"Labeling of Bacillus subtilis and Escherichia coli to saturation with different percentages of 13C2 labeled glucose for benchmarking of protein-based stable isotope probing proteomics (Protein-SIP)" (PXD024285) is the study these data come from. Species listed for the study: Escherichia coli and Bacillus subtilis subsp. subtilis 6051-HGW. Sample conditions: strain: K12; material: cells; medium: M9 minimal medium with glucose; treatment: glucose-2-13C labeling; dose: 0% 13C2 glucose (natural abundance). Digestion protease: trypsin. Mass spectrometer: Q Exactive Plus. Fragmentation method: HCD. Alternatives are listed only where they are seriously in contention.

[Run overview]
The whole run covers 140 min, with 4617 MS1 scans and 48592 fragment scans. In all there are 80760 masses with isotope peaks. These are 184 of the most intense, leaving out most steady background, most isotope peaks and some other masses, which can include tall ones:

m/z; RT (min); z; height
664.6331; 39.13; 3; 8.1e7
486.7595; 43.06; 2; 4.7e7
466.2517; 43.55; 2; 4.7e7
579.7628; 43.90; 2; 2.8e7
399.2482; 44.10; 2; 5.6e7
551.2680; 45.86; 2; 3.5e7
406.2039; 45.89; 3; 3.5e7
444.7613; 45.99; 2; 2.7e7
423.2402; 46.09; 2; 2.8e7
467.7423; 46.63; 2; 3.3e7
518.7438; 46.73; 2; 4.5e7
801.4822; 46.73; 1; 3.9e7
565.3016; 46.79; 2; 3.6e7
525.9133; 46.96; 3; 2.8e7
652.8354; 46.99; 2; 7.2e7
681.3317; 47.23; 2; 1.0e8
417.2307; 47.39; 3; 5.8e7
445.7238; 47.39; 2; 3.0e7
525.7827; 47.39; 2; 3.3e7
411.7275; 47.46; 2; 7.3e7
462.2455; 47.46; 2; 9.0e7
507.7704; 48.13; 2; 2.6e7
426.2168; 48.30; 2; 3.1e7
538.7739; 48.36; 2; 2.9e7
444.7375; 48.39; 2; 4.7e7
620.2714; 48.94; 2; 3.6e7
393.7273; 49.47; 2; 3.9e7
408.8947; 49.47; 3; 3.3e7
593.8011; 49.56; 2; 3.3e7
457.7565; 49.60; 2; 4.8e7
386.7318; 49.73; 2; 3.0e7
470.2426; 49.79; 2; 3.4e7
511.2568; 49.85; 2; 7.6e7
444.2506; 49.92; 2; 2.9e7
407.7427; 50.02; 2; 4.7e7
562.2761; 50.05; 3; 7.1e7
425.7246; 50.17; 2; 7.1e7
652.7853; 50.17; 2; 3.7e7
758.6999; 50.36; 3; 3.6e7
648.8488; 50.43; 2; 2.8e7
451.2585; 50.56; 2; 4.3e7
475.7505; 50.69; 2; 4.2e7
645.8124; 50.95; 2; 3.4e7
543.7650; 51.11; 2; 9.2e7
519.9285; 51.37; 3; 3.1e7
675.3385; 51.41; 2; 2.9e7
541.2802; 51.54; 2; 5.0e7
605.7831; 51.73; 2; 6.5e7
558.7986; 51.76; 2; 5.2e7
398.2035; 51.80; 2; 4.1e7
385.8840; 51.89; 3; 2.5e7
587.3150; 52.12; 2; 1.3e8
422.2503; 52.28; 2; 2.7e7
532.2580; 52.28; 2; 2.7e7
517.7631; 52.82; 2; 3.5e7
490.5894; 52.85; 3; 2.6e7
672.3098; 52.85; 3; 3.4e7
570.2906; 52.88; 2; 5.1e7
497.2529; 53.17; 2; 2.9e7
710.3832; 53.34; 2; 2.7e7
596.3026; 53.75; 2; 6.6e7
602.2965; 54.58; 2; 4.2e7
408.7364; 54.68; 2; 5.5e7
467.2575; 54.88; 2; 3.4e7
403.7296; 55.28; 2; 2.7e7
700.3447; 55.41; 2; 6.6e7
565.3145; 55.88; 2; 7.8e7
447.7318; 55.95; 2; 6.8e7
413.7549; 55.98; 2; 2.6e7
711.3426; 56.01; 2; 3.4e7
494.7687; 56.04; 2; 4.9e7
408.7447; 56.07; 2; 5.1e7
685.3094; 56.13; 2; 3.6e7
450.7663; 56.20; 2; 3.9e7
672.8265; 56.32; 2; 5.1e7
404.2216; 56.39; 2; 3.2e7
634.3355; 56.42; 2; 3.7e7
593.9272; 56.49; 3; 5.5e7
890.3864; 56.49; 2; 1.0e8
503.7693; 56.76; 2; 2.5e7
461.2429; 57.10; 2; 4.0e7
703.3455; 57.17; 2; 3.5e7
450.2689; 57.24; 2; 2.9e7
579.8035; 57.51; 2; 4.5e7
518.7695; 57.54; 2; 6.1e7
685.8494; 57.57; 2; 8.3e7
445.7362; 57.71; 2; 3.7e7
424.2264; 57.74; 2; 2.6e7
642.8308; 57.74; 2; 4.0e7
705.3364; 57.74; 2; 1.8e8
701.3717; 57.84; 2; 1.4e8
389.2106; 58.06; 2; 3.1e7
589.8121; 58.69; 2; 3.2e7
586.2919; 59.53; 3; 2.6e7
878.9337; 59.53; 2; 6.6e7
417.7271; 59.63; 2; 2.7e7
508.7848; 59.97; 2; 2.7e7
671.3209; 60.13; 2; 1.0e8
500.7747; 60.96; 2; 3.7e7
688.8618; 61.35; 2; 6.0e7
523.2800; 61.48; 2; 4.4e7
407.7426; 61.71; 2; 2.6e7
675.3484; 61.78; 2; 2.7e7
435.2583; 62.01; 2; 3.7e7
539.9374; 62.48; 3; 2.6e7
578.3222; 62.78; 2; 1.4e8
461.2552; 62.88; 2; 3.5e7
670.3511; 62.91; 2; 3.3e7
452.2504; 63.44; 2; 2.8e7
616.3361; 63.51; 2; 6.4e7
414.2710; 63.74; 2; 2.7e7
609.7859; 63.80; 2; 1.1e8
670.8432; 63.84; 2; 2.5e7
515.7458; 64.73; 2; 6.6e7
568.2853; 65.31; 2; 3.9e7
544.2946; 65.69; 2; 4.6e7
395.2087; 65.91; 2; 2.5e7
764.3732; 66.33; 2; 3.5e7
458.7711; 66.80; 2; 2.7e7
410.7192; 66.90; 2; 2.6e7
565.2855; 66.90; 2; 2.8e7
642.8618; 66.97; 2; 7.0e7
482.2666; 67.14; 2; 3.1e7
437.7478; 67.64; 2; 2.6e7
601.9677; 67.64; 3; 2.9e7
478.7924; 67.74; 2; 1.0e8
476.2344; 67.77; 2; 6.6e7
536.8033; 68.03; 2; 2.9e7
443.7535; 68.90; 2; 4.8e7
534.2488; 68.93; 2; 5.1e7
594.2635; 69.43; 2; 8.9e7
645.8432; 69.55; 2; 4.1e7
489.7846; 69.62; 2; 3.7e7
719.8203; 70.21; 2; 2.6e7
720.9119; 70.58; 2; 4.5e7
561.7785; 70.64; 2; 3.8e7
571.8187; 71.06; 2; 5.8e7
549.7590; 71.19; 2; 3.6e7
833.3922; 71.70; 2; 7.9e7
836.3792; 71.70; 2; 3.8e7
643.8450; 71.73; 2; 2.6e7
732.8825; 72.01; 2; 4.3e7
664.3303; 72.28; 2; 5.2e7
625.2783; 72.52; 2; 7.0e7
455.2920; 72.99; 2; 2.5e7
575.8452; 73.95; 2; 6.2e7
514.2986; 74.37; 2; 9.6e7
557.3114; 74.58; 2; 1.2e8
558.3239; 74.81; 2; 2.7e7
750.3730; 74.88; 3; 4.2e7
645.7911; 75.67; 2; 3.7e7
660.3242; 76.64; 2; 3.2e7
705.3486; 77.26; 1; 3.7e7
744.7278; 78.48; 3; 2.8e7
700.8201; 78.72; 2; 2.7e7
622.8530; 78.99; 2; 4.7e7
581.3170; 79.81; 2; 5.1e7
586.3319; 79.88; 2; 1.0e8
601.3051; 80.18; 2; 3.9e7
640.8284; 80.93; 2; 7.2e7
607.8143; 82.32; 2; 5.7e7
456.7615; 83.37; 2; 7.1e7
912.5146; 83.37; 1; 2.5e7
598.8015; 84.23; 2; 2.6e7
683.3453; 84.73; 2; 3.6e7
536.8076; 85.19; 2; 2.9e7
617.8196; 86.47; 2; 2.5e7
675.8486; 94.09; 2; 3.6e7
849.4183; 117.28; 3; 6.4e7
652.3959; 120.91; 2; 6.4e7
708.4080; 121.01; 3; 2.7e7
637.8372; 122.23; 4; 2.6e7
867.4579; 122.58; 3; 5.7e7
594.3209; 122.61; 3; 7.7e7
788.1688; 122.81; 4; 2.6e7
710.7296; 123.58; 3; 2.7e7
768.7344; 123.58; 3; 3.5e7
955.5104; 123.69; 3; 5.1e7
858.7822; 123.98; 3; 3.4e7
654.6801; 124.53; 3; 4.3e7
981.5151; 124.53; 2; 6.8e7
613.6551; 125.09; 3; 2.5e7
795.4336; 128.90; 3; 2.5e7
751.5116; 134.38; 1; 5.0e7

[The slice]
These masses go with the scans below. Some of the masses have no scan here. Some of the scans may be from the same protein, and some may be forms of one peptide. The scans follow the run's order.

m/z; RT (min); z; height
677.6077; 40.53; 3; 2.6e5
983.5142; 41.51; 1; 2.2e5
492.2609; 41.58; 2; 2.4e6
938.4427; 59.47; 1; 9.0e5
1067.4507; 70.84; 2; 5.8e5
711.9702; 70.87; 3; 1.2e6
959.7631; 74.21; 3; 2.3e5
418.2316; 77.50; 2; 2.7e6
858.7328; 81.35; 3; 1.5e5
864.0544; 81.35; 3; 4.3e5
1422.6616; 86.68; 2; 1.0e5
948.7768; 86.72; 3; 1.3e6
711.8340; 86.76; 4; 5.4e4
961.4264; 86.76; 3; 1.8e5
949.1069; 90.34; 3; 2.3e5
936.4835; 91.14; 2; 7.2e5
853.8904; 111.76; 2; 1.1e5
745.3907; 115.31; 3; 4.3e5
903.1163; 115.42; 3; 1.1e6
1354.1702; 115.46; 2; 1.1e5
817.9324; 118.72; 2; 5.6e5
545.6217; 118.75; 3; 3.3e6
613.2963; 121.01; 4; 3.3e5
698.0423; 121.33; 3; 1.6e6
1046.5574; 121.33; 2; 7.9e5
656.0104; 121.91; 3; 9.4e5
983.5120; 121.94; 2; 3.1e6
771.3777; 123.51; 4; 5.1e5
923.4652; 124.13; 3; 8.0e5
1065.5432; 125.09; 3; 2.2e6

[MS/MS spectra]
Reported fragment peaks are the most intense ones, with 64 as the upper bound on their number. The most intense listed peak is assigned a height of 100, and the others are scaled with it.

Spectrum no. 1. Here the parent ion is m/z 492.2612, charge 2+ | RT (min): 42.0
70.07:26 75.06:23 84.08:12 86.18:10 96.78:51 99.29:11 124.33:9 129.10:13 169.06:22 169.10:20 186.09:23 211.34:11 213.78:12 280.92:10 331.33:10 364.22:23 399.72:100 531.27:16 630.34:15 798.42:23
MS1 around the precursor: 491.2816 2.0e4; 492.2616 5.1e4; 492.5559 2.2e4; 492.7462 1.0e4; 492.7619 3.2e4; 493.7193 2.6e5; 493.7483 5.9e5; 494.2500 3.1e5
Peak labels: 70.07 imm. P | 84.08 imm. K-NH3 | 129.10 y1-H2O | 169.06 b2-NH3 | 169.10 int(PA) | 186.09 b2 | 399.72 y8^2+ | 531.27 y5 | 630.34 y6 | 798.42 y8
Top hit: GQPAVGPETK
Estimated probability: 90%
Source protein: Ferrienterobactin receptor (fepA, P05825)

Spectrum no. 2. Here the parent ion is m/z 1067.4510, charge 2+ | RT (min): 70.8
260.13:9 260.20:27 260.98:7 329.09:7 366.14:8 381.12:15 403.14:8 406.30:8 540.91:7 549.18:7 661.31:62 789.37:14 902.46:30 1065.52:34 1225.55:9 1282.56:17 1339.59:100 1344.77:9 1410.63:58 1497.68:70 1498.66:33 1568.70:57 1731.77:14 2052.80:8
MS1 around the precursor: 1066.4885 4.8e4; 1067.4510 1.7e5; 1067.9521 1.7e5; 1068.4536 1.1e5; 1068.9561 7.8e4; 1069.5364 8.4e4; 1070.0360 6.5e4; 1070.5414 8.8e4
Peak labels: 260.20 y2 | 381.12 int(GC[Carbamidomethyl]Y) | 403.14 b4 | 549.18 b5-NH3 | 661.31 y6 | 789.37 y7 | 902.46 y8 | 1065.52 y9 | 1225.55 y10 | 1282.56 y11 | 1339.59 y12 | 1410.63 y13 | 1497.68 y14 | 1568.70 y15 | 1731.77 y16
Top hit: GQGC[Carbamidomethyl]YASAGGC[Carbamidomethyl]YLQGNDDLK
Estimated probability: 99%
Source protein: Ferrienterobactin receptor (fepA, P05825)

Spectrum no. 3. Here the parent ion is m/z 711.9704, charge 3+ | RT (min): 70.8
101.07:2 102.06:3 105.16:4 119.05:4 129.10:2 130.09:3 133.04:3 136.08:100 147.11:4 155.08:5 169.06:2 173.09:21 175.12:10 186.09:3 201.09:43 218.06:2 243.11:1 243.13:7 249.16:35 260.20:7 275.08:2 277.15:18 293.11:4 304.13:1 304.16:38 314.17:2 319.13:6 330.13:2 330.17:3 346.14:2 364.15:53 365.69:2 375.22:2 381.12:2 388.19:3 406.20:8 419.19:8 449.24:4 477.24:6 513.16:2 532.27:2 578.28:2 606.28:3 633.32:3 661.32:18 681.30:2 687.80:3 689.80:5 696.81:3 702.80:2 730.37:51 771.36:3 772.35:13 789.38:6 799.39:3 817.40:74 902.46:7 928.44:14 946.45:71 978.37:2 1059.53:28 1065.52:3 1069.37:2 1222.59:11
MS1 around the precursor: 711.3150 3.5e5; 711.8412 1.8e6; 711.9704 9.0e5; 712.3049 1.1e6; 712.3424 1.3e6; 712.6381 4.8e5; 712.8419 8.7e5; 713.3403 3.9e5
Same neutral mass as scan 2, at another charge and at about the same time. Shared peaks include scan 2's y2, y6, y7, y8 and y9.
Peak labels: 101.07 imm. Q | 129.10 y1-H2O | 130.09 y1-NH3 | 133.04 imm. C(cam) | 136.08 imm. Y | 147.11 y1 | 169.06 b2-NH3 | 186.09 b2 | 243.11 b3 | 260.20 y2 | 275.08 int(GGC[Carbamidomethyl]) | 375.22 y3 | 381.12 int(GC[Carbamidomethyl]Y) | 661.32 y6 | 696.81 y13-H2O^2+ | 771.36 y7-H2O | 772.35 y7-NH3 | 789.38 y7 | 902.46 y8 | 1065.52 y9 | 1069.37 b11
Top hit: GQGC[Carbamidomethyl]YASAGGC[Carbamidomethyl]YLQGNDDLK
Estimated probability: 90%
Source protein: Ferrienterobactin receptor (fepA, P05825)
Probable second peptide in the scan: AEYLESPTIDER [z=2] - 175.12 y1 | 201.09 b2 | 304.16 y2 | 364.15 b3 | 419.19 y3 | 477.24 b4 | 532.27 y4 | 606.28 b5 | 633.32 y5 | 730.37 y6 | 817.40 y7 | 946.45 y8 | 1059.53 y9 | 1222.59 y10

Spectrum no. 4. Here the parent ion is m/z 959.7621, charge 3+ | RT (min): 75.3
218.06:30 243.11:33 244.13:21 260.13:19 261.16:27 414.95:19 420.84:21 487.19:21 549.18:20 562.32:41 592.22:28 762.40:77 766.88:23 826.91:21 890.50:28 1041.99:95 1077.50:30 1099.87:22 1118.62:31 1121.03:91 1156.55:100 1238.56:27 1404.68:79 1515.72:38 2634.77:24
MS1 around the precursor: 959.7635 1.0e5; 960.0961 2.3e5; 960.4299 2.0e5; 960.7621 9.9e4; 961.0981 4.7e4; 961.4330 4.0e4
Against scan 3, this peptide measures about 743.38 Da heavier. Recurring here: that scan's b3. Moved by the same mass: scan 3's y1 to 890.50 (y8 here), y3 to 1118.62 (y10 here), y6 to 1404.68 (y13 here).
Peak labels: 218.06 int(GC[Carbamidomethyl]) | 243.11 b3 | 244.13 y2-NH3 | 261.16 y2 | 549.18 b5-NH3 | 562.32 y5 | 762.40 y7 | 766.88 y14^2+ | 890.50 y8 | 1041.99 y19^2+ | 1077.50 y20^2+ | 1118.62 y10 | 1121.03 y21^2+ | 1156.55 y22^2+ | 1404.68 y13 | 1515.72 y14-NH3
Top hit: GQGC[Carbamidomethyl]YASAGGC[Carbamidomethyl]YLQGNDDLKAETSINK
Estimated probability: 90%
Source protein: Ferrienterobactin receptor (fepA, P05825)

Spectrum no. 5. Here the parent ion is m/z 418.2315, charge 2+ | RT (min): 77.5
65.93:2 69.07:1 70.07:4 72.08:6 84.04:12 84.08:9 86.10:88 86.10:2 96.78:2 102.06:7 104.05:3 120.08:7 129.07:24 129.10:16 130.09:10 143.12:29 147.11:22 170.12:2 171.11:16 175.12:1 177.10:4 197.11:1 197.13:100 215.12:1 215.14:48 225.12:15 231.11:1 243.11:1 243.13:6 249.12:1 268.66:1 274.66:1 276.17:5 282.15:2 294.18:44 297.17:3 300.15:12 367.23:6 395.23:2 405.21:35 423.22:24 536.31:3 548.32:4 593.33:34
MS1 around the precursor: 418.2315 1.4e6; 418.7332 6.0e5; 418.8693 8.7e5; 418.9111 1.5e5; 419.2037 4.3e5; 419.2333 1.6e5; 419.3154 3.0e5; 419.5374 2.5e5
Peak labels: 84.04 imm. E-H2O | 84.08 imm. K-NH3 | 86.10 imm. L/I | 102.06 a1 | 120.08 imm. F | 129.10 y1-H2O | 130.09 y1-NH3 | 143.12 int(IG-CO) | 147.11 y1 | 171.11 int(IG) | 215.14 a2 | 225.12 b2-H2O | 243.13 b2 | 268.66 y4^2+ | 276.17 y2-H2O | 282.15 b3-H2O | 294.18 y2 | 297.17 y5^2+ | 300.15 b3 | 395.23 b4-H2O | 405.21 y3-H2O | 423.22 y3 | 536.31 y4 | 593.33 y5
Top hit: EIGLEFK
Estimated probability: 80%
Next best: ELGLEFK, probability 20%
The sequence fits with Ile and with Leu.
Source protein: Ferrienterobactin receptor (fepA, P05825) (or a close relative)

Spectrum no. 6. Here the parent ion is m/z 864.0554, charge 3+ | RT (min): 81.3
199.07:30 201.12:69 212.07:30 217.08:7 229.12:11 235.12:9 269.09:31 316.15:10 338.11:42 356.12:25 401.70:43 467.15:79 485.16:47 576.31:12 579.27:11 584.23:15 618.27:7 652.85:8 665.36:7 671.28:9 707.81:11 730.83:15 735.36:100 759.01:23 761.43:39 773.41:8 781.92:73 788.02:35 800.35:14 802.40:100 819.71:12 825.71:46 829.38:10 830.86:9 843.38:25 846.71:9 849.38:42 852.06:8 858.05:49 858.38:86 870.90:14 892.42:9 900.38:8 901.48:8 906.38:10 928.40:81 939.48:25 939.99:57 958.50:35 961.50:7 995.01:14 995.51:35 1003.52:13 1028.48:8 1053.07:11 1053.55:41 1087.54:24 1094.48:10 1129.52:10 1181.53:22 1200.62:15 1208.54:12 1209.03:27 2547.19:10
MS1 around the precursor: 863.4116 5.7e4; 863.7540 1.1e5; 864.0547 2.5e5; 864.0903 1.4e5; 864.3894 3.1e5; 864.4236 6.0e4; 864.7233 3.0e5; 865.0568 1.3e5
Peak labels: 201.12 a2 | 229.12 b2 | 316.15 b3 | 579.27 y5 | 618.27 b6 | 735.36 y7 | 759.01 y23^3+ | 788.02 y24^3+ | 800.35 b8-NH3 | 830.86 y17^2+ | 858.05 precursor-H2O^3+ | 858.38 precursor-NH3^3+ | 1028.48 y21-H2O^2+ | 1094.48 y22^2+ | 1129.52 y23-NH3^2+ | 1181.53 y24^2+
Top hit: DLSSNTQALTGTNTGGAIDGVSTTDR plus a calcium ion in place of two protons (+37.947 Da), site not determined
Estimated probability: 40%
Source protein: Ferrienterobactin receptor (fepA, P05825), if the peptide is right

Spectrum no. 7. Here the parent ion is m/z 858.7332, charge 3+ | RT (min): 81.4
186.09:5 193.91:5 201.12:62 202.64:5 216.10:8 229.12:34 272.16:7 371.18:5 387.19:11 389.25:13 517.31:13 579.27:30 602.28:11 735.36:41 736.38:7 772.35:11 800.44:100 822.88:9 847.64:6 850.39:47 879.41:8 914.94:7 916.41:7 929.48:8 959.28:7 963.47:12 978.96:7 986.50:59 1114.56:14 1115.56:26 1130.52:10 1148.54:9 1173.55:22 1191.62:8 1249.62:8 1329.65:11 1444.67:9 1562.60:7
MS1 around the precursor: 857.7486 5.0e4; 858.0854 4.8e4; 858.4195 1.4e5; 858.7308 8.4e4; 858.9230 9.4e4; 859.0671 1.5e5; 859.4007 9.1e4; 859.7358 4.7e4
Peak labels: nothing assigned
Top hit: no confident match

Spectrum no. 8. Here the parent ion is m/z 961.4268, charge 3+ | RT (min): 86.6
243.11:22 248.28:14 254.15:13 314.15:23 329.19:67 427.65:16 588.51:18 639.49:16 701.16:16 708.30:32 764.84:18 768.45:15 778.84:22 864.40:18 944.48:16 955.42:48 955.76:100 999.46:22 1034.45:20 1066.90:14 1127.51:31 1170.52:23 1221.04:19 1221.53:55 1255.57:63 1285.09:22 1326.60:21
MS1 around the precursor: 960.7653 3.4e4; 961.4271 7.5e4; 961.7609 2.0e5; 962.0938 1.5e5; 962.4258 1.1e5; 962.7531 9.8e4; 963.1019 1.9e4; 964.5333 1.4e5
Peak labels: 243.11 b3 | 314.15 b4 | 329.19 y3 | 955.42 precursor-H2O^3+ | 955.76 precursor-NH3^3+ | 999.46 y8 | 1127.51 y10 | 1170.52 y23^2+ | 1221.04 y24^2+ | 1255.57 y12 | 1285.09 y25^2+ | 1326.60 y13
Top hit: AGNAQTTGDLAGANYIAGAGAYTYNEPGR plus a calcium ion in place of two protons (+37.947 Da), site not determined
Estimated probability: 40%
Source protein: Ferrienterobactin receptor (fepA, P05825), if the peptide is right

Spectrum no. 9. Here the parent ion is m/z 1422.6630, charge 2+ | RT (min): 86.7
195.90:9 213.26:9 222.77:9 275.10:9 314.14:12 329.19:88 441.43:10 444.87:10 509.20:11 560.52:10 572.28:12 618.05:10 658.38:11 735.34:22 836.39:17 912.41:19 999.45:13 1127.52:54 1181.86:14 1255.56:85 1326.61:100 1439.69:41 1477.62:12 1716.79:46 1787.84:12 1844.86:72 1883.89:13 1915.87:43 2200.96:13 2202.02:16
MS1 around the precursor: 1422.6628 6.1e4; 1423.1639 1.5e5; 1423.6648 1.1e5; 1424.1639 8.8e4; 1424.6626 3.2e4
Peak labels: 314.14 b4 | 329.19 y3 | 572.28 y5 | 735.34 y6 | 836.39 y7 | 912.41 b10-NH3 | 999.45 y8 | 1127.52 y10 | 1255.56 y12 | 1326.61 y13 | 1439.69 y14 | 1716.79 y16 | 1787.84 y17 | 1844.86 y18 | 1915.87 y19
Top hit: AGNAQTTGDLAGANYIAGAGAYTYNEPGR
Estimated probability: 99%
Source protein: Ferrienterobactin receptor (fepA, P05825)

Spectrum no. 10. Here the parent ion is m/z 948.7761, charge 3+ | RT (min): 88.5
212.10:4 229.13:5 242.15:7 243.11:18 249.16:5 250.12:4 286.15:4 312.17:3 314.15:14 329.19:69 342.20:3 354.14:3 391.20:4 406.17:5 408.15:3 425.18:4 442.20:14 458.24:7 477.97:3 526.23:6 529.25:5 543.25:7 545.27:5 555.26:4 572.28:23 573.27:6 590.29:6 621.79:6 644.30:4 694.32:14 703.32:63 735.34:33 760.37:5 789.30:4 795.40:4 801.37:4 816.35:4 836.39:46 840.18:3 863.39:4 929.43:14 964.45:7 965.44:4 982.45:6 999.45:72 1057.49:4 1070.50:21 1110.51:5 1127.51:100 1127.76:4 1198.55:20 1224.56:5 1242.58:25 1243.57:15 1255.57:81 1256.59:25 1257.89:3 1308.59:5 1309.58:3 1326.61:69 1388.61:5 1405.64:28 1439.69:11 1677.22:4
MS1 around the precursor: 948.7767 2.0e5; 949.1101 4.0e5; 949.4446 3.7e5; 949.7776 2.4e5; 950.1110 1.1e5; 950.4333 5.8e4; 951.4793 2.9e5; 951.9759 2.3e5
Same neutral mass as scan 9, in a different charge state, but 2 min later. Shared peaks include scan 9's y5, y6, y7, y8, y10, y12, y13 and y14.
Peak labels: 242.15 int(LAG) | 243.11 b3 | 286.15 a4 | 312.17 y3-NH3 | 314.15 b4 | 329.19 y3 | 391.20 int(NYI) | 406.17 int(GANY) | 425.18 b5-NH3 | 442.20 b5 | 458.24 y4 | 526.23 b6-NH3 | 543.25 b6 | 572.28 y5 | 644.30 b7 | 735.34 y6 | 816.35 b9 | 836.39 y7 | 929.43 b10 | 982.45 b11-H2O | 999.45 y8 | 1057.49 b12 | 1070.50 y9 | 1110.51 b13-H2O | 1127.51 y10 | 1198.55 y11 | 1224.56 b14-H2O | 1242.58 b14 | 1255.57 y12 | 1308.59 y13-H2O | 1309.58 y13-NH3 | 1326.61 y13 | 1388.61 b15-NH3 | 1405.64 b15 | 1439.69 y14
Top hit: AGNAQTTGDLAGANYIAGAGAYTYNEPGR
Estimated probability: 99%
Source protein: Ferrienterobactin receptor (fepA, P05825)

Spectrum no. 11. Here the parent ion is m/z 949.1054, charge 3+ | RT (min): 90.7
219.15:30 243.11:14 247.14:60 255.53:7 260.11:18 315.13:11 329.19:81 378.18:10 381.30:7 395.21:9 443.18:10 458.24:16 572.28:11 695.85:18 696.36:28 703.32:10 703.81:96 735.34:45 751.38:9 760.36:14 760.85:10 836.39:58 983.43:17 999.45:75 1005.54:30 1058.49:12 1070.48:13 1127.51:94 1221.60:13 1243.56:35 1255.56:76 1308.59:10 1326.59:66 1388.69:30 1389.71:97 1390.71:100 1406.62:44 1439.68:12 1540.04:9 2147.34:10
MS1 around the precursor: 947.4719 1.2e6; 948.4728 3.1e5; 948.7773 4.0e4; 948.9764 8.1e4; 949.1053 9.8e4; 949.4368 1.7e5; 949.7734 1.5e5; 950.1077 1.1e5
Compared with scan 9, this peptide measures about 0.98 Da heavier. The peaks in common include scan 9's y5, y6, y7, y8, y10, y12, y13 and y14. Shifted by that mass: that scan's b4 to 315.13.
Peak labels: 243.11 int(GAN) | 315.13 b4 | 329.19 y3 | 443.18 b5 | 458.24 y4 | 572.28 y5 | 735.34 y6 | 836.39 y7 | 983.43 b11-H2O | 999.45 y8 | 1058.49 b12 | 1070.48 y9 | 1127.51 y10 | 1243.56 b14 | 1255.56 y12 | 1308.59 y13-H2O | 1326.59 y13 | 1406.62 b15 | 1439.68 y14
Top hit: AGN[Deamidated]AQTTGDLAGANYIAGAGAYTYNEPGR
Estimated probability: 65%
Next best: AGNAQ[Deamidated]TTGDLAGANYIAGAGAYTYNEPGR, probability 25%; AGNAQTTGDLAGAN[Deamidated]YIAGAGAYTYNEPGR, probability 5%
Positional isomers that this scan does not fully resolve.
Source protein: Ferrienterobactin receptor (fepA, P05825)

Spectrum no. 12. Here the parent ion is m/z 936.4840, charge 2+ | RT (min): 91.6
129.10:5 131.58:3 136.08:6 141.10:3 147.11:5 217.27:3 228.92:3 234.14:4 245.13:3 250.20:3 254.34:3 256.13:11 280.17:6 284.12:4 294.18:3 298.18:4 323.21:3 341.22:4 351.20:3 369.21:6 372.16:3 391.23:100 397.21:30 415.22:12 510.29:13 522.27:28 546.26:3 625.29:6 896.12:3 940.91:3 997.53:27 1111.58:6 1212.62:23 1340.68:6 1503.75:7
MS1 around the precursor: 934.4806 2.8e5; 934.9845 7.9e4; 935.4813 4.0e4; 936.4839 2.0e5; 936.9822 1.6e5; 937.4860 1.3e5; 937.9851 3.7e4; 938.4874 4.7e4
Peak labels: 129.10 y1-H2O | 136.08 imm. Y | 141.10 a2 | 147.11 y1 | 234.14 y2 | 256.13 b3 | 280.17 int(PSL-H2O) | 298.18 int(PSL) | 341.22 a4 | 351.20 b4-H2O | 369.21 b4 | 397.21 y3 | 510.29 y4 | 997.53 y8 | 1111.58 y9 | 1212.62 y10 | 1340.68 y11 | 1503.75 y12
Top hit: APSLYQTNPNYILYSK
Estimated probability: 99%
Source protein: Ferrienterobactin receptor (fepA, P05825)

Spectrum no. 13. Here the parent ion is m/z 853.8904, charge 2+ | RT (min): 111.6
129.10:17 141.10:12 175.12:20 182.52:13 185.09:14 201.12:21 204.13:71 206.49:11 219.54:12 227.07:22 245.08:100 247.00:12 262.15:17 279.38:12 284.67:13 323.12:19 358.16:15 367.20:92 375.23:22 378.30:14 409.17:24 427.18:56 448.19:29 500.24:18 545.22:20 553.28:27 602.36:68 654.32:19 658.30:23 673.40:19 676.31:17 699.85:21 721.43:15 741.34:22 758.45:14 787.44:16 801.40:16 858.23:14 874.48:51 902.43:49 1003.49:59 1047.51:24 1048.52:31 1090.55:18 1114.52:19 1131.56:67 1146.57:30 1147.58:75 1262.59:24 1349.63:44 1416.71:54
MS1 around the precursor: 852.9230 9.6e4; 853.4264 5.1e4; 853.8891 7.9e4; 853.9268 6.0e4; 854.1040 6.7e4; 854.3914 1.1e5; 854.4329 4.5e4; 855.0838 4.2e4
Peak labels: 129.10 y1-H2O | 201.12 int(LS) | 204.13 y2 | 227.07 b2-H2O | 245.08 b2 | 358.16 b3 | 367.20 y3 | 427.18 b4-H2O | 553.28 y4 | 654.32 y5 | 801.40 y6 | 902.43 y7 | 1003.49 y8 | 1114.52 y9-NH3 | 1131.56 y9 | 1262.59 y10 | 1349.63 y11
Top hit: EDLSMQTTFTWYGK
Estimated probability: 99%
Source protein: Ferrienterobactin receptor (fepA, P05825)
Probable second peptide in the scan: SAIPMGC[Carbamidomethyl]VLTLPATGSESNAGAVISR [z=3] - 175.12 y1 | 262.15 y2 | 375.23 y3 | 602.36 y6 | 673.40 y7 | 787.44 y8 | 874.48 y9 | 1090.55 y11 | 1147.58 y12 | 1416.71 y15

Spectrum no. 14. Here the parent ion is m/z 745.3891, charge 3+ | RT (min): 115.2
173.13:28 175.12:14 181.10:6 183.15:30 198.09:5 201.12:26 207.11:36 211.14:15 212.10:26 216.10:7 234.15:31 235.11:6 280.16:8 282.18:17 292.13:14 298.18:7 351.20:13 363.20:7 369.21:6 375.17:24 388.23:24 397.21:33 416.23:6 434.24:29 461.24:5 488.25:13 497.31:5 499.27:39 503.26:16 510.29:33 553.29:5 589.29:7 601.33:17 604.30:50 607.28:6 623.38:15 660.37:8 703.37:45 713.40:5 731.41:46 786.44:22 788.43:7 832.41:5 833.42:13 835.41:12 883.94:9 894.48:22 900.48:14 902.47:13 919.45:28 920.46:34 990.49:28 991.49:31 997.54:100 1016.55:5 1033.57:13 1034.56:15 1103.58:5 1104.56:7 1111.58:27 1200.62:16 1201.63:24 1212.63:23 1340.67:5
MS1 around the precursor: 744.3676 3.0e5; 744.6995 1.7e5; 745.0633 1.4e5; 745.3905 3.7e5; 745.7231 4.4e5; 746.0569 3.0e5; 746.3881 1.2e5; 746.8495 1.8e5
Relative to scan 12, the neutral mass is about 362.19 Da heavier. Recurring here: scan 12's y2, y3, y4, y8, y9, y10 and y11. Moved by the same mass: that scan's b4 to 731.41 (b7 here).
Peak labels: 173.13 int(SL-CO) | 198.09 int(TN-H2O) | 201.12 int(SL) | 207.11 a2 | 212.10 int(NP) | 216.10 int(TN) | 234.15 y2 | 235.11 b2 | 280.16 int(PSL-H2O) | 292.13 int(YQ) | 298.18 int(PSL) | 363.20 b3 | 369.21 int(APSL) | 375.17 int(PNY) | 397.21 y3 | 416.23 b4-H2O | 434.24 b4 | 461.24 int(PSLY) | 488.25 int(PNYI) | 499.27 y8^2+ | 503.26 b9-NH3^2+ | 510.29 y4 | 553.29 b10-H2O^2+ | 589.29 int(PSLYQ) | 623.38 y5 | 713.40 b7-H2O | 731.41 b7 | 786.44 y6 | 894.48 b8 | 900.48 y7 | 997.54 y8 | 1111.58 y9 | 1212.63 y10 | 1340.67 y11
Top hit: AYKAPSLYQTNPNYILYSK
Estimated probability: 99%
Source protein: Ferrienterobactin receptor (fepA, P05825)

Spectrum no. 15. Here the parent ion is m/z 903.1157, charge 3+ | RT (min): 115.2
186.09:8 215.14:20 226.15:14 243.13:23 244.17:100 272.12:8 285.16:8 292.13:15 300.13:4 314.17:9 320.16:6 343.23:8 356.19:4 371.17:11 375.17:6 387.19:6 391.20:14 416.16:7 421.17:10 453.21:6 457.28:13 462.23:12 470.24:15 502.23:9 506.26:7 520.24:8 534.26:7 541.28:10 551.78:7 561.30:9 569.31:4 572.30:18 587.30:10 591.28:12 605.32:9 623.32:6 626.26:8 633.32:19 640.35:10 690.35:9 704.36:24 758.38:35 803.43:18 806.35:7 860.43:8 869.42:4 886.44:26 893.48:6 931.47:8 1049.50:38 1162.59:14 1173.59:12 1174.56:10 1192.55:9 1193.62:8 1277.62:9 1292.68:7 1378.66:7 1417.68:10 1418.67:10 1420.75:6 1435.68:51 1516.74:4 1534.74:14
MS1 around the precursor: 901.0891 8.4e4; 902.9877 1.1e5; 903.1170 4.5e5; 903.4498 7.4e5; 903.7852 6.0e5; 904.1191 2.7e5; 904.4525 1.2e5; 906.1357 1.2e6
Peak labels: 186.09 int(GQ) | 215.14 a2 | 226.15 y2-H2O | 243.13 b2 | 244.17 y2 | 285.16 int(VGQ) | 292.13 int(YQ) | 300.13 int(GQN) | 314.17 b3 | 320.16 int(GYV) | 343.23 y3 | 356.19 int(AVGQ) | 371.17 int(GQNA) | 387.19 int(GTDL) | 391.20 int(AGYV) | 416.16 int(WDN) | 421.17 int(EAGY) | 457.28 y4 | 506.26 a5 | 520.24 int(DLYQ) | 534.26 b5 | 572.30 y5 | 633.32 b6 | 704.36 b7 | 758.38 y6 | 803.43 b8 | 869.42 y7-NH3 | 886.44 y7 | 1049.50 y8 | 1162.59 y9 | 1173.59 b12 | 1277.62 y10 | 1378.66 y11 | 1417.68 y12-H2O | 1418.67 y12-NH3 | 1435.68 y12 | 1516.74 y13-H2O | 1534.74 y13
Top hit: IEAGYVAVGQNAVGTDLYQWDNVPK
Estimated probability: 99%
Source protein: Ferrienterobactin receptor (fepA, P05825)

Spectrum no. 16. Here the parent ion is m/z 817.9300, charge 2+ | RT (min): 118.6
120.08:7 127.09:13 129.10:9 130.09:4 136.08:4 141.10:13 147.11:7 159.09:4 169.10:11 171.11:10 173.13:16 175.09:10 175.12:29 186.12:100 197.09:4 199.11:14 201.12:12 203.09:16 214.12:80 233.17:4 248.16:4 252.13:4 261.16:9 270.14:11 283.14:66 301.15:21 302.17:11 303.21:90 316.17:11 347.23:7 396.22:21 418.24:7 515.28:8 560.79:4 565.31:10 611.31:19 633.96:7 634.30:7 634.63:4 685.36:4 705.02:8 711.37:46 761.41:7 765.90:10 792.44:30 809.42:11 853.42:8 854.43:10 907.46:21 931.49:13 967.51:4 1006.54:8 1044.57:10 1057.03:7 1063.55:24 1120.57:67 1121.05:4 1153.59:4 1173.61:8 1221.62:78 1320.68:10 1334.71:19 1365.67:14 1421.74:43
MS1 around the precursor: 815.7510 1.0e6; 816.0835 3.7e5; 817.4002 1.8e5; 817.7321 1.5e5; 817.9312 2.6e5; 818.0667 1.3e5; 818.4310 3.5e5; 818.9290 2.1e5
Peak labels: 120.08 imm. F | 173.13 int(SL-CO) | 175.12 y1 | 186.12 a2 | 197.09 b2-NH3 | 201.12 int(SL) | 214.12 b2 | 283.14 b3-H2O | 301.15 b3 | 302.17 int(SLT) | 303.21 y2 | 396.22 b4-H2O | 418.24 y3 | 515.28 b5 | 560.79 y10^2+ | 565.31 y4 | 611.31 y11^2+ | 711.37 y13^2+ | 792.44 y6 | 809.42 precursor-NH3^2+ | 907.46 y7 | 1006.54 y8 | 1063.55 y9 | 1120.57 y10 | 1221.62 y11 | 1334.71 y12 | 1421.74 y13
Top hit: NVSLTGGVDNLFDKR
Estimated probability: 99%
Source protein: Ferrienterobactin receptor (fepA, P05825)
Probable second peptide in the scan: AMLFELDNNIQSLK [z=2] - 147.11 y1 | 203.09 b2 | 316.17 b3 | 347.23 y3 | 931.49 y8 | 1044.57 y9 | 1173.61 y10 | 1320.68 y11

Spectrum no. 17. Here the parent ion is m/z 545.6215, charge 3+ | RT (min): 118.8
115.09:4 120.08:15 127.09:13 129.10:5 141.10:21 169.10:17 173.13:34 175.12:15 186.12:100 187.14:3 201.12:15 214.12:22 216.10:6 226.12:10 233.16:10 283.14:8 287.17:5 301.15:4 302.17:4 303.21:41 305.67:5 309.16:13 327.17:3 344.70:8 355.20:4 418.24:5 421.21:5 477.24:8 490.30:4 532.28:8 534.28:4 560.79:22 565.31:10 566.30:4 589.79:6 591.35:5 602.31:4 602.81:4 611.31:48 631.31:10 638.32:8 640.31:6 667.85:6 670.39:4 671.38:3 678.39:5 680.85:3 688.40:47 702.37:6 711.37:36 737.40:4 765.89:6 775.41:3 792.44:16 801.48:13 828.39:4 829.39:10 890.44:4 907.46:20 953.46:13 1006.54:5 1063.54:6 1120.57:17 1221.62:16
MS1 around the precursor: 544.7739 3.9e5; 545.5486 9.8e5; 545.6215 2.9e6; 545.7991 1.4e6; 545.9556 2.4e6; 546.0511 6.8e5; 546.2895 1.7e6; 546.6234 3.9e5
Same neutral mass as scan 16, at another charge and at about the same time. The peaks in common include that scan's y6, y7, y8, y10, y10^2+, y11, y11^2+ and y13^2+.
Peak labels: 120.08 imm. F | 173.13 int(SL-CO) | 175.12 y1 | 186.12 a2 | 201.12 int(SL) | 214.12 b2 | 216.10 int(TGG) | 283.14 b3-H2O | 301.15 b3 | 302.17 int(SLT) | 303.21 y2 | 418.24 y3 | 532.28 y9^2+ | 560.79 y10^2+ | 565.31 y4 | 602.31 y11-H2O^2+ | 602.81 y11-H2O^2+ 13C | 611.31 y11^2+ | 667.85 y12^2+ | 678.39 y5 | 702.37 y13-H2O^2+ | 711.37 y13^2+ | 775.41 y6-NH3 | 792.44 y6 | 890.44 y7-NH3 | 907.46 y7 | 1006.54 y8 | 1120.57 y10 | 1221.62 y11
Top hit: NVSLTGGVDNLFDKR
Estimated probability: 99%
Source protein: Ferrienterobactin receptor (fepA, P05825)
Probable second peptide in the scan: KHESGVVTDPQTVLPTTTLR [z=4] - 490.30 y4 | 591.35 y5 | 638.32 b6 | 688.40 y6 | 737.40 b7 | 801.48 y7 | 953.46 b9

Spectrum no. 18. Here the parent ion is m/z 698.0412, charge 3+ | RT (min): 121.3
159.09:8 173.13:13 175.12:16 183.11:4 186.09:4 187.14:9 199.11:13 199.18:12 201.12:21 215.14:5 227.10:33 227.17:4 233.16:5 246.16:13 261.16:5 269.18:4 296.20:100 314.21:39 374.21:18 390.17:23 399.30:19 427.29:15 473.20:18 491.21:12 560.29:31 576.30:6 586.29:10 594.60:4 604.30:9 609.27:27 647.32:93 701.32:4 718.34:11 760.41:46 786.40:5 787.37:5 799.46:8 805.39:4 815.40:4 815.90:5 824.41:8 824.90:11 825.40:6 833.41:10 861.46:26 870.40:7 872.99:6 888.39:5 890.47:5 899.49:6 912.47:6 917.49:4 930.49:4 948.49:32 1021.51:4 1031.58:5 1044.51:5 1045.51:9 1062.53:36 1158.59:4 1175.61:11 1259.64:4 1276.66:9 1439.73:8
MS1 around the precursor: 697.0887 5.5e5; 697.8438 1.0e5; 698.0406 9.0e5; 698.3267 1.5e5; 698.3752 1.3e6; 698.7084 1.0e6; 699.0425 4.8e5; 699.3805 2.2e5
Peak labels: 159.09 imm. W | 173.13 a2 | 175.12 y1 | 183.11 b2-H2O | 187.14 int(TL-CO) | 199.11 int(PE-CO) | 199.18 int(II-CO) | 201.12 b2 | 215.14 int(TL) | 227.10 int(PE) | 227.17 int(II) | 246.16 y2 | 296.20 b3-H2O | 314.21 b3 | 374.21 y3 | 390.17 int(PEY) | 399.30 a4 | 427.29 b4 | 491.21 int(PEYT) | 560.29 y4 | 604.30 int(PEYTL) | 647.32 y5 | 718.34 int(PEYTLN) | 760.41 y6 | 824.41 y14-H2O^2+ | 824.90 y14-NH3^2+ | 833.41 y14^2+ | 861.46 y7 | 899.49 b8-H2O | 917.49 b8 | 948.49 y8 | 1044.51 y9-H2O | 1045.51 y9-NH3 | 1062.53 y9 | 1158.59 y10-NH3 | 1175.61 y10 | 1259.64 y11-NH3 | 1276.66 y11 | 1439.73 y12
Top hit: LSIIPEYTLNSTLSWQAR
Estimated probability: 99%
Source protein: Ferrienterobactin receptor (fepA, P05825)

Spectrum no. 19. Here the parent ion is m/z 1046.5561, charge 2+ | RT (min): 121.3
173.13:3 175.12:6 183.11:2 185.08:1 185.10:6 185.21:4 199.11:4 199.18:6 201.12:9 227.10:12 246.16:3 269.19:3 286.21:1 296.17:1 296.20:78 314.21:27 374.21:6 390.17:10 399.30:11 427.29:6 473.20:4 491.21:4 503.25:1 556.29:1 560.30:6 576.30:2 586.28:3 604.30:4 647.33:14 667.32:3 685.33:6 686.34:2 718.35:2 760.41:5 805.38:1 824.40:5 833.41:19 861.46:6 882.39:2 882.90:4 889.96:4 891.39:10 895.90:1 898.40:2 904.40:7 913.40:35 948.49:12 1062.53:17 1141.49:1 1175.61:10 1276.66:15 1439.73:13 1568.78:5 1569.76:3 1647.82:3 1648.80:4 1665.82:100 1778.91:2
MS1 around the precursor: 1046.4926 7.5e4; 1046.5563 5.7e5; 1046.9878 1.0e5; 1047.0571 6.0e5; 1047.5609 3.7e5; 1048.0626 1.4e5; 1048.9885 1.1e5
Same neutral mass as scan 18, at another charge and at about the same time. Recurring here: that scan's y6, y7, y8, y9, y10, y11, y12 and y14^2+.
Peak labels: 173.13 a2 | 175.12 y1 | 183.11 b2-H2O | 199.11 int(PE-CO) | 201.12 b2 | 227.10 int(PE) | 246.16 y2 | 286.21 a3 | 296.20 b3-H2O | 314.21 b3 | 374.21 y3 | 390.17 int(PEY) | 399.30 a4 | 427.29 b4 | 491.21 int(PEYT) | 503.25 int(IPEY) | 560.30 y4 | 604.30 int(PEYTL) | 647.33 y5 | 760.41 y6 | 824.40 y14-H2O^2+ | 833.41 y14^2+ | 861.46 y7 | 889.96 y15^2+ | 948.49 y8 | 1062.53 y9 | 1175.61 y10 | 1276.66 y11 | 1439.73 y12 | 1568.78 y13 | 1647.82 y14-H2O | 1648.80 y14-NH3 | 1665.82 y14 | 1778.91 y15
Top hit: LSIIPEYTLNSTLSWQAR
Estimated probability: 99%
Source protein: Ferrienterobactin receptor (fepA, P05825)

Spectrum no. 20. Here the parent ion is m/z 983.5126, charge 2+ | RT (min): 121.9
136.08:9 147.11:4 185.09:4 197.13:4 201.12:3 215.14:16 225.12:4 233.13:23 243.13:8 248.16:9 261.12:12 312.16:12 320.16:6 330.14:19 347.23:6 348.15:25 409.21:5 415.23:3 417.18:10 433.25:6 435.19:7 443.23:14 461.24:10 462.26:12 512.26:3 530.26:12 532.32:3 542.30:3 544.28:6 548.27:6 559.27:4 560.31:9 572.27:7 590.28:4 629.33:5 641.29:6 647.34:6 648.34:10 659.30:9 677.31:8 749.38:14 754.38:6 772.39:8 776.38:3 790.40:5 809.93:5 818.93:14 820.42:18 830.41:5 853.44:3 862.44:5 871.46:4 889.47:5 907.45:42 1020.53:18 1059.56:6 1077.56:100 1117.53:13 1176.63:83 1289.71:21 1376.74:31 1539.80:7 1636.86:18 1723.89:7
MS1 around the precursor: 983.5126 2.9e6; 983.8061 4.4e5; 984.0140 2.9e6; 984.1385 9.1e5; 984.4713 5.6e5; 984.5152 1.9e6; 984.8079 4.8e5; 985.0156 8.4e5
Peak labels: 136.08 imm. Y | 147.11 y1 | 185.09 int(SP) | 201.12 int(IS) | 215.14 a2 | 225.12 b2-H2O | 233.13 int(PY-CO) | 243.13 b2 | 248.16 y2 | 261.12 int(PY) | 312.16 b3-H2O | 330.14 int(SPY-H2O) | 347.23 y3 | 348.15 int(SPY) | 409.21 b4-H2O | 435.19 int(SPYS) | 461.24 int(ISPY) | 462.26 y4 | 560.31 int(PYSIV) | 572.27 b5-H2O | 590.28 b5 | 648.34 y5 | 659.30 b6-H2O | 677.31 b6 | 749.38 y6 | 772.39 b7-H2O | 790.40 b7 | 809.93 y15-H2O^2+ | 818.93 y15^2+ | 820.42 y7 | 853.44 y16-H2O^2+ | 862.44 y16^2+ | 871.46 b8-H2O | 889.47 b8 | 907.45 y8 | 1020.53 y9 | 1077.56 y10 | 1176.63 y11 | 1289.71 y12 | 1376.74 y13 | 1539.80 y14 | 1636.86 y15 | 1723.89 y16
Top hit: EISPYSIVGLSATWDVTK
Estimated probability: 99%
Source protein: Ferrienterobactin receptor (fepA, P05825)

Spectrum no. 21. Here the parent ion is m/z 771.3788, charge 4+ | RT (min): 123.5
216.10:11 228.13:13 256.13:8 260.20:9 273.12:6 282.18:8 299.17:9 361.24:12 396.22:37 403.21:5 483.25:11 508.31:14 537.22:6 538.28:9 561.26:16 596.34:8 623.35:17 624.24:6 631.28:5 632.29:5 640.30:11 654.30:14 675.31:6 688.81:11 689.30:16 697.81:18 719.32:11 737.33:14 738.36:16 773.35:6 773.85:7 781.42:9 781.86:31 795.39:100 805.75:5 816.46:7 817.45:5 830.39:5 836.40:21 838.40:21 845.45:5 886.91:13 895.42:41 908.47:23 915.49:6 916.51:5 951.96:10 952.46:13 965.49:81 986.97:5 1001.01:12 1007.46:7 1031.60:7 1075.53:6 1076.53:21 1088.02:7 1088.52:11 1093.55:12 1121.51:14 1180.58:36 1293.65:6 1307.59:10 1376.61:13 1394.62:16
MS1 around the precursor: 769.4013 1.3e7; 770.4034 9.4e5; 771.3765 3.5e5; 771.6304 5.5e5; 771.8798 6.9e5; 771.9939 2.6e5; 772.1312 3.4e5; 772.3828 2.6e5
Peak labels: 216.10 int(SQ) | 228.13 int(LN) | 256.13 int(SPA) | 260.20 y2 | 273.12 int(SQG) | 282.18 int(PAL) | 299.17 int(ALN) | 361.24 y3 | 396.22 int(PALN) | 483.25 y9^2+ | 508.31 y4 | 537.22 b4 | 538.28 y10-H2O^2+ | 561.26 b10^2+ | 596.34 int(PALNIS) | 624.24 b5 | 654.30 b11^2+ | 688.81 b12-H2O^2+ | 689.30 b12-NH3^2+ | 697.81 b12^2+ | 719.32 b6-H2O | 737.33 b6 | 738.36 y6 | 773.35 b14-NH3^2+ | 773.85 b14-NH3^2+ 13C | 781.86 b14^2+ | 795.39 y7 | 836.40 b7 | 838.40 b15^2+ | 886.91 b16-NH3^2+ | 895.42 b16^2+ | 908.47 y8 | 951.96 b17^2+ | 952.46 b17^2+ 13C | 965.49 y9 | 986.97 b18-NH3^2+ | 1007.46 b9 | 1075.53 y10-H2O | 1076.53 y10-NH3 | 1088.02 b20^2+ | 1088.52 b20^2+ 13C | 1093.55 y10 | 1121.51 b10 | 1180.58 y11 | 1307.59 b11 | 1376.61 b12-H2O | 1394.62 b12
Top hit: FDHHSIVGNNWSPALNISQGLGDDFTLK
Estimated probability: 99%
Source protein: Ferrienterobactin receptor (fepA, P05825)

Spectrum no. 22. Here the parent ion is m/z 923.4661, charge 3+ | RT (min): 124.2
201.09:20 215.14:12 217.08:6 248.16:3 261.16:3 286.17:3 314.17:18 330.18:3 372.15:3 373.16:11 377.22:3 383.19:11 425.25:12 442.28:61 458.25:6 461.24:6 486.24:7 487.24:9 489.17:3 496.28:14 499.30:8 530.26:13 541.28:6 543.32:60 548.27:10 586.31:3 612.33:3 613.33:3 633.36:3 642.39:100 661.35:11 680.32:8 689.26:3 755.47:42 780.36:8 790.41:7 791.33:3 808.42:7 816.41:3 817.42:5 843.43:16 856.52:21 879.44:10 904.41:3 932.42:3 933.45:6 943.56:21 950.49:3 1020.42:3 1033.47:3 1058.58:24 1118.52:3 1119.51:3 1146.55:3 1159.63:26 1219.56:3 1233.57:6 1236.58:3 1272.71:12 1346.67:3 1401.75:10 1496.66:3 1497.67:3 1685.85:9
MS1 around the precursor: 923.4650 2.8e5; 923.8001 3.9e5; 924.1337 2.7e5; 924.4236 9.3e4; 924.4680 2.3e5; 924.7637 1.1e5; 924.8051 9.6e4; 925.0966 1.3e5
Peak labels: 201.09 b2 | 215.14 int(LT) | 217.08 int(TD) | 261.16 int(IF) | 286.17 a3 | 314.17 b3 | 425.25 y4-NH3 | 442.28 y4 | 461.24 b4 | 489.17 int(ENNM) | 530.26 b5-H2O | 543.32 y5 | 548.27 b5 | 633.36 a6 | 642.39 y6 | 661.35 b6 | 755.47 y7 | 790.41 b7-H2O | 808.42 b7 | 856.52 y8 | 943.56 y9 | 1058.58 y10 | 1159.63 y11 | 1219.56 b11-NH3 | 1236.58 b11 | 1272.71 y12 | 1401.75 y13 | 1496.66 b13 | 1497.67 b13 13C
Top hit: AEIFSLFAENNMELTDSTIVTPGLR
Estimated probability: 99%
Source protein: Ferrienterobactin receptor (fepA, P05825)

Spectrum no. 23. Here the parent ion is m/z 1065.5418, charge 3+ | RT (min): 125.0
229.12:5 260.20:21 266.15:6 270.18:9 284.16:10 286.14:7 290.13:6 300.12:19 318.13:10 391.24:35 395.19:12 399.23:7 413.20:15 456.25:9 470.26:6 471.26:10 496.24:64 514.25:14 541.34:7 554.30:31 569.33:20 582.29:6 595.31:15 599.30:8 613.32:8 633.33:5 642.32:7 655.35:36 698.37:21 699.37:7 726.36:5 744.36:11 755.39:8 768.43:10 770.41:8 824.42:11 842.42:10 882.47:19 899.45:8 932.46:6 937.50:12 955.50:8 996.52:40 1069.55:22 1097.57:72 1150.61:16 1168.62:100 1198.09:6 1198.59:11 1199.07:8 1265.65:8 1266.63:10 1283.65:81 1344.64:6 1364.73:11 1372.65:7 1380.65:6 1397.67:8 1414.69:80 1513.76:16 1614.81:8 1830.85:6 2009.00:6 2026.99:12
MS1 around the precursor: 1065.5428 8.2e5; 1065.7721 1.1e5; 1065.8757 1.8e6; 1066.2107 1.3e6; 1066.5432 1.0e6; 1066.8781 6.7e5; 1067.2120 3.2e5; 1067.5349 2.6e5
Peak labels: 229.12 int(VE) | 260.20 y2 | 266.15 int(PVS-H2O) | 270.18 b3 | 284.16 int(PVS) | 286.14 int(VEG) | 290.13 int(MW-CO) | 318.13 int(MW) | 391.24 y3 | 413.20 int(PVSE) | 456.25 b5 | 514.25 int(PVSET) | 541.34 a6 | 554.30 y4 | 569.33 b6 | 613.32 int(PVSETV) | 642.32 y10^2+ | 655.35 y5 | 698.37 b7 | 755.39 b8 | 768.43 y6 | 824.42 b9-H2O | 842.42 b9 | 882.47 y7 | 937.50 b10-H2O | 955.50 b10 | 996.52 y8 | 1069.55 b11 | 1097.57 y9 | 1150.61 b12-H2O | 1168.62 b12 | 1265.65 y10-H2O | 1266.63 y10-NH3 | 1283.65 y10 | 1364.73 b14 | 1397.67 y11-NH3 | 1414.69 y11 | 1513.76 y12 | 1614.81 y13 | 2009.00 y17-H2O | 2026.99 y17
Top hit: AVVEGLEGSLNVPVSETVMWTNNITYMLK
Estimated probability: 99%
Source protein: Ferrienterobactin receptor (fepA, P05825)

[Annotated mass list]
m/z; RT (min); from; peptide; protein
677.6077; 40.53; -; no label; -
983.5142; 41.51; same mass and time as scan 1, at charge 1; GQPAVGPETK; fepA
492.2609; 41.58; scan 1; GQPAVGPETK; fepA
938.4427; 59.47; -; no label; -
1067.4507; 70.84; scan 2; GQGC[Carbamidomethyl]YASAGGC[Carbamidomethyl]YLQGNDDLK; fepA
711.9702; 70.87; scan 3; GQGC[Carbamidomethyl]YASAGGC[Carbamidomethyl]YLQGNDDLK; fepA
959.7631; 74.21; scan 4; GQGC[Carbamidomethyl]YASAGGC[Carbamidomethyl]YLQGNDDLKAETSINK; fepA
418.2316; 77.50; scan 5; EIGLEFK (I or L uncertain); fepA (or a close relative)
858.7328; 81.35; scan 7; no label; -
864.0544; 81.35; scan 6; DLSSNTQALTGTNTGGAIDGVSTTDR + a calcium ion in place of two protons (+37.947 Da) (site open) (only a guess); fepA, if the peptide is right
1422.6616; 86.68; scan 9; AGNAQTTGDLAGANYIAGAGAYTYNEPGR; fepA
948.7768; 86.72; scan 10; AGNAQTTGDLAGANYIAGAGAYTYNEPGR; fepA
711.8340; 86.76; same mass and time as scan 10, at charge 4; AGNAQTTGDLAGANYIAGAGAYTYNEPGR; fepA
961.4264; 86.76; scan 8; AGNAQTTGDLAGANYIAGAGAYTYNEPGR with a calcium ion in place of two protons (+37.947 Da); the site is not settled (only a guess); fepA, if the peptide is right
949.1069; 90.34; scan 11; AGN[Deamidated]AQTTGDLAGANYIAGAGAYTYNEPGR (site uncertain); fepA
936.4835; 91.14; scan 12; APSLYQTNPNYILYSK; fepA
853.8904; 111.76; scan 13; EDLSMQTTFTWYGK; fepA
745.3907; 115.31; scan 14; AYKAPSLYQTNPNYILYSK; fepA
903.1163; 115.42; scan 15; IEAGYVAVGQNAVGTDLYQWDNVPK; fepA
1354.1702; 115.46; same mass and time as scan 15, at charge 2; IEAGYVAVGQNAVGTDLYQWDNVPK; fepA
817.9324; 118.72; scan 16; NVSLTGGVDNLFDKR; fepA
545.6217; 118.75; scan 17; NVSLTGGVDNLFDKR; fepA
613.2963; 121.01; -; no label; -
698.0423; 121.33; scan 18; LSIIPEYTLNSTLSWQAR; fepA
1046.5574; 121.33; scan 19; LSIIPEYTLNSTLSWQAR; fepA
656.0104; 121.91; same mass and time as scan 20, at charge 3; EISPYSIVGLSATWDVTK; fepA
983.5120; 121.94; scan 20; EISPYSIVGLSATWDVTK; fepA
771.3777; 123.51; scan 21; FDHHSIVGNNWSPALNISQGLGDDFTLK; fepA
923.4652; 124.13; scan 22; AEIFSLFAENNMELTDSTIVTPGLR; fepA
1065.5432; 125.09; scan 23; AVVEGLEGSLNVPVSETVMWTNNITYMLK; fepA

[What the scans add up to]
- Scans 1, 2, 3, 4, 5, 9, 10, 11, 12, 13, 14, 15, 16, 17, 18, 19, 20, 21, 22 and 23: 15 peptides of Ferrienterobactin receptor (fepA, P05825). These scans cover residues 429-481, 487-539, 558-611, 621-652, 662-704 and 708-736 of its 746 residues. 1 of the peptides could also come from a close relative. Scans 6 and 8 may belong here too.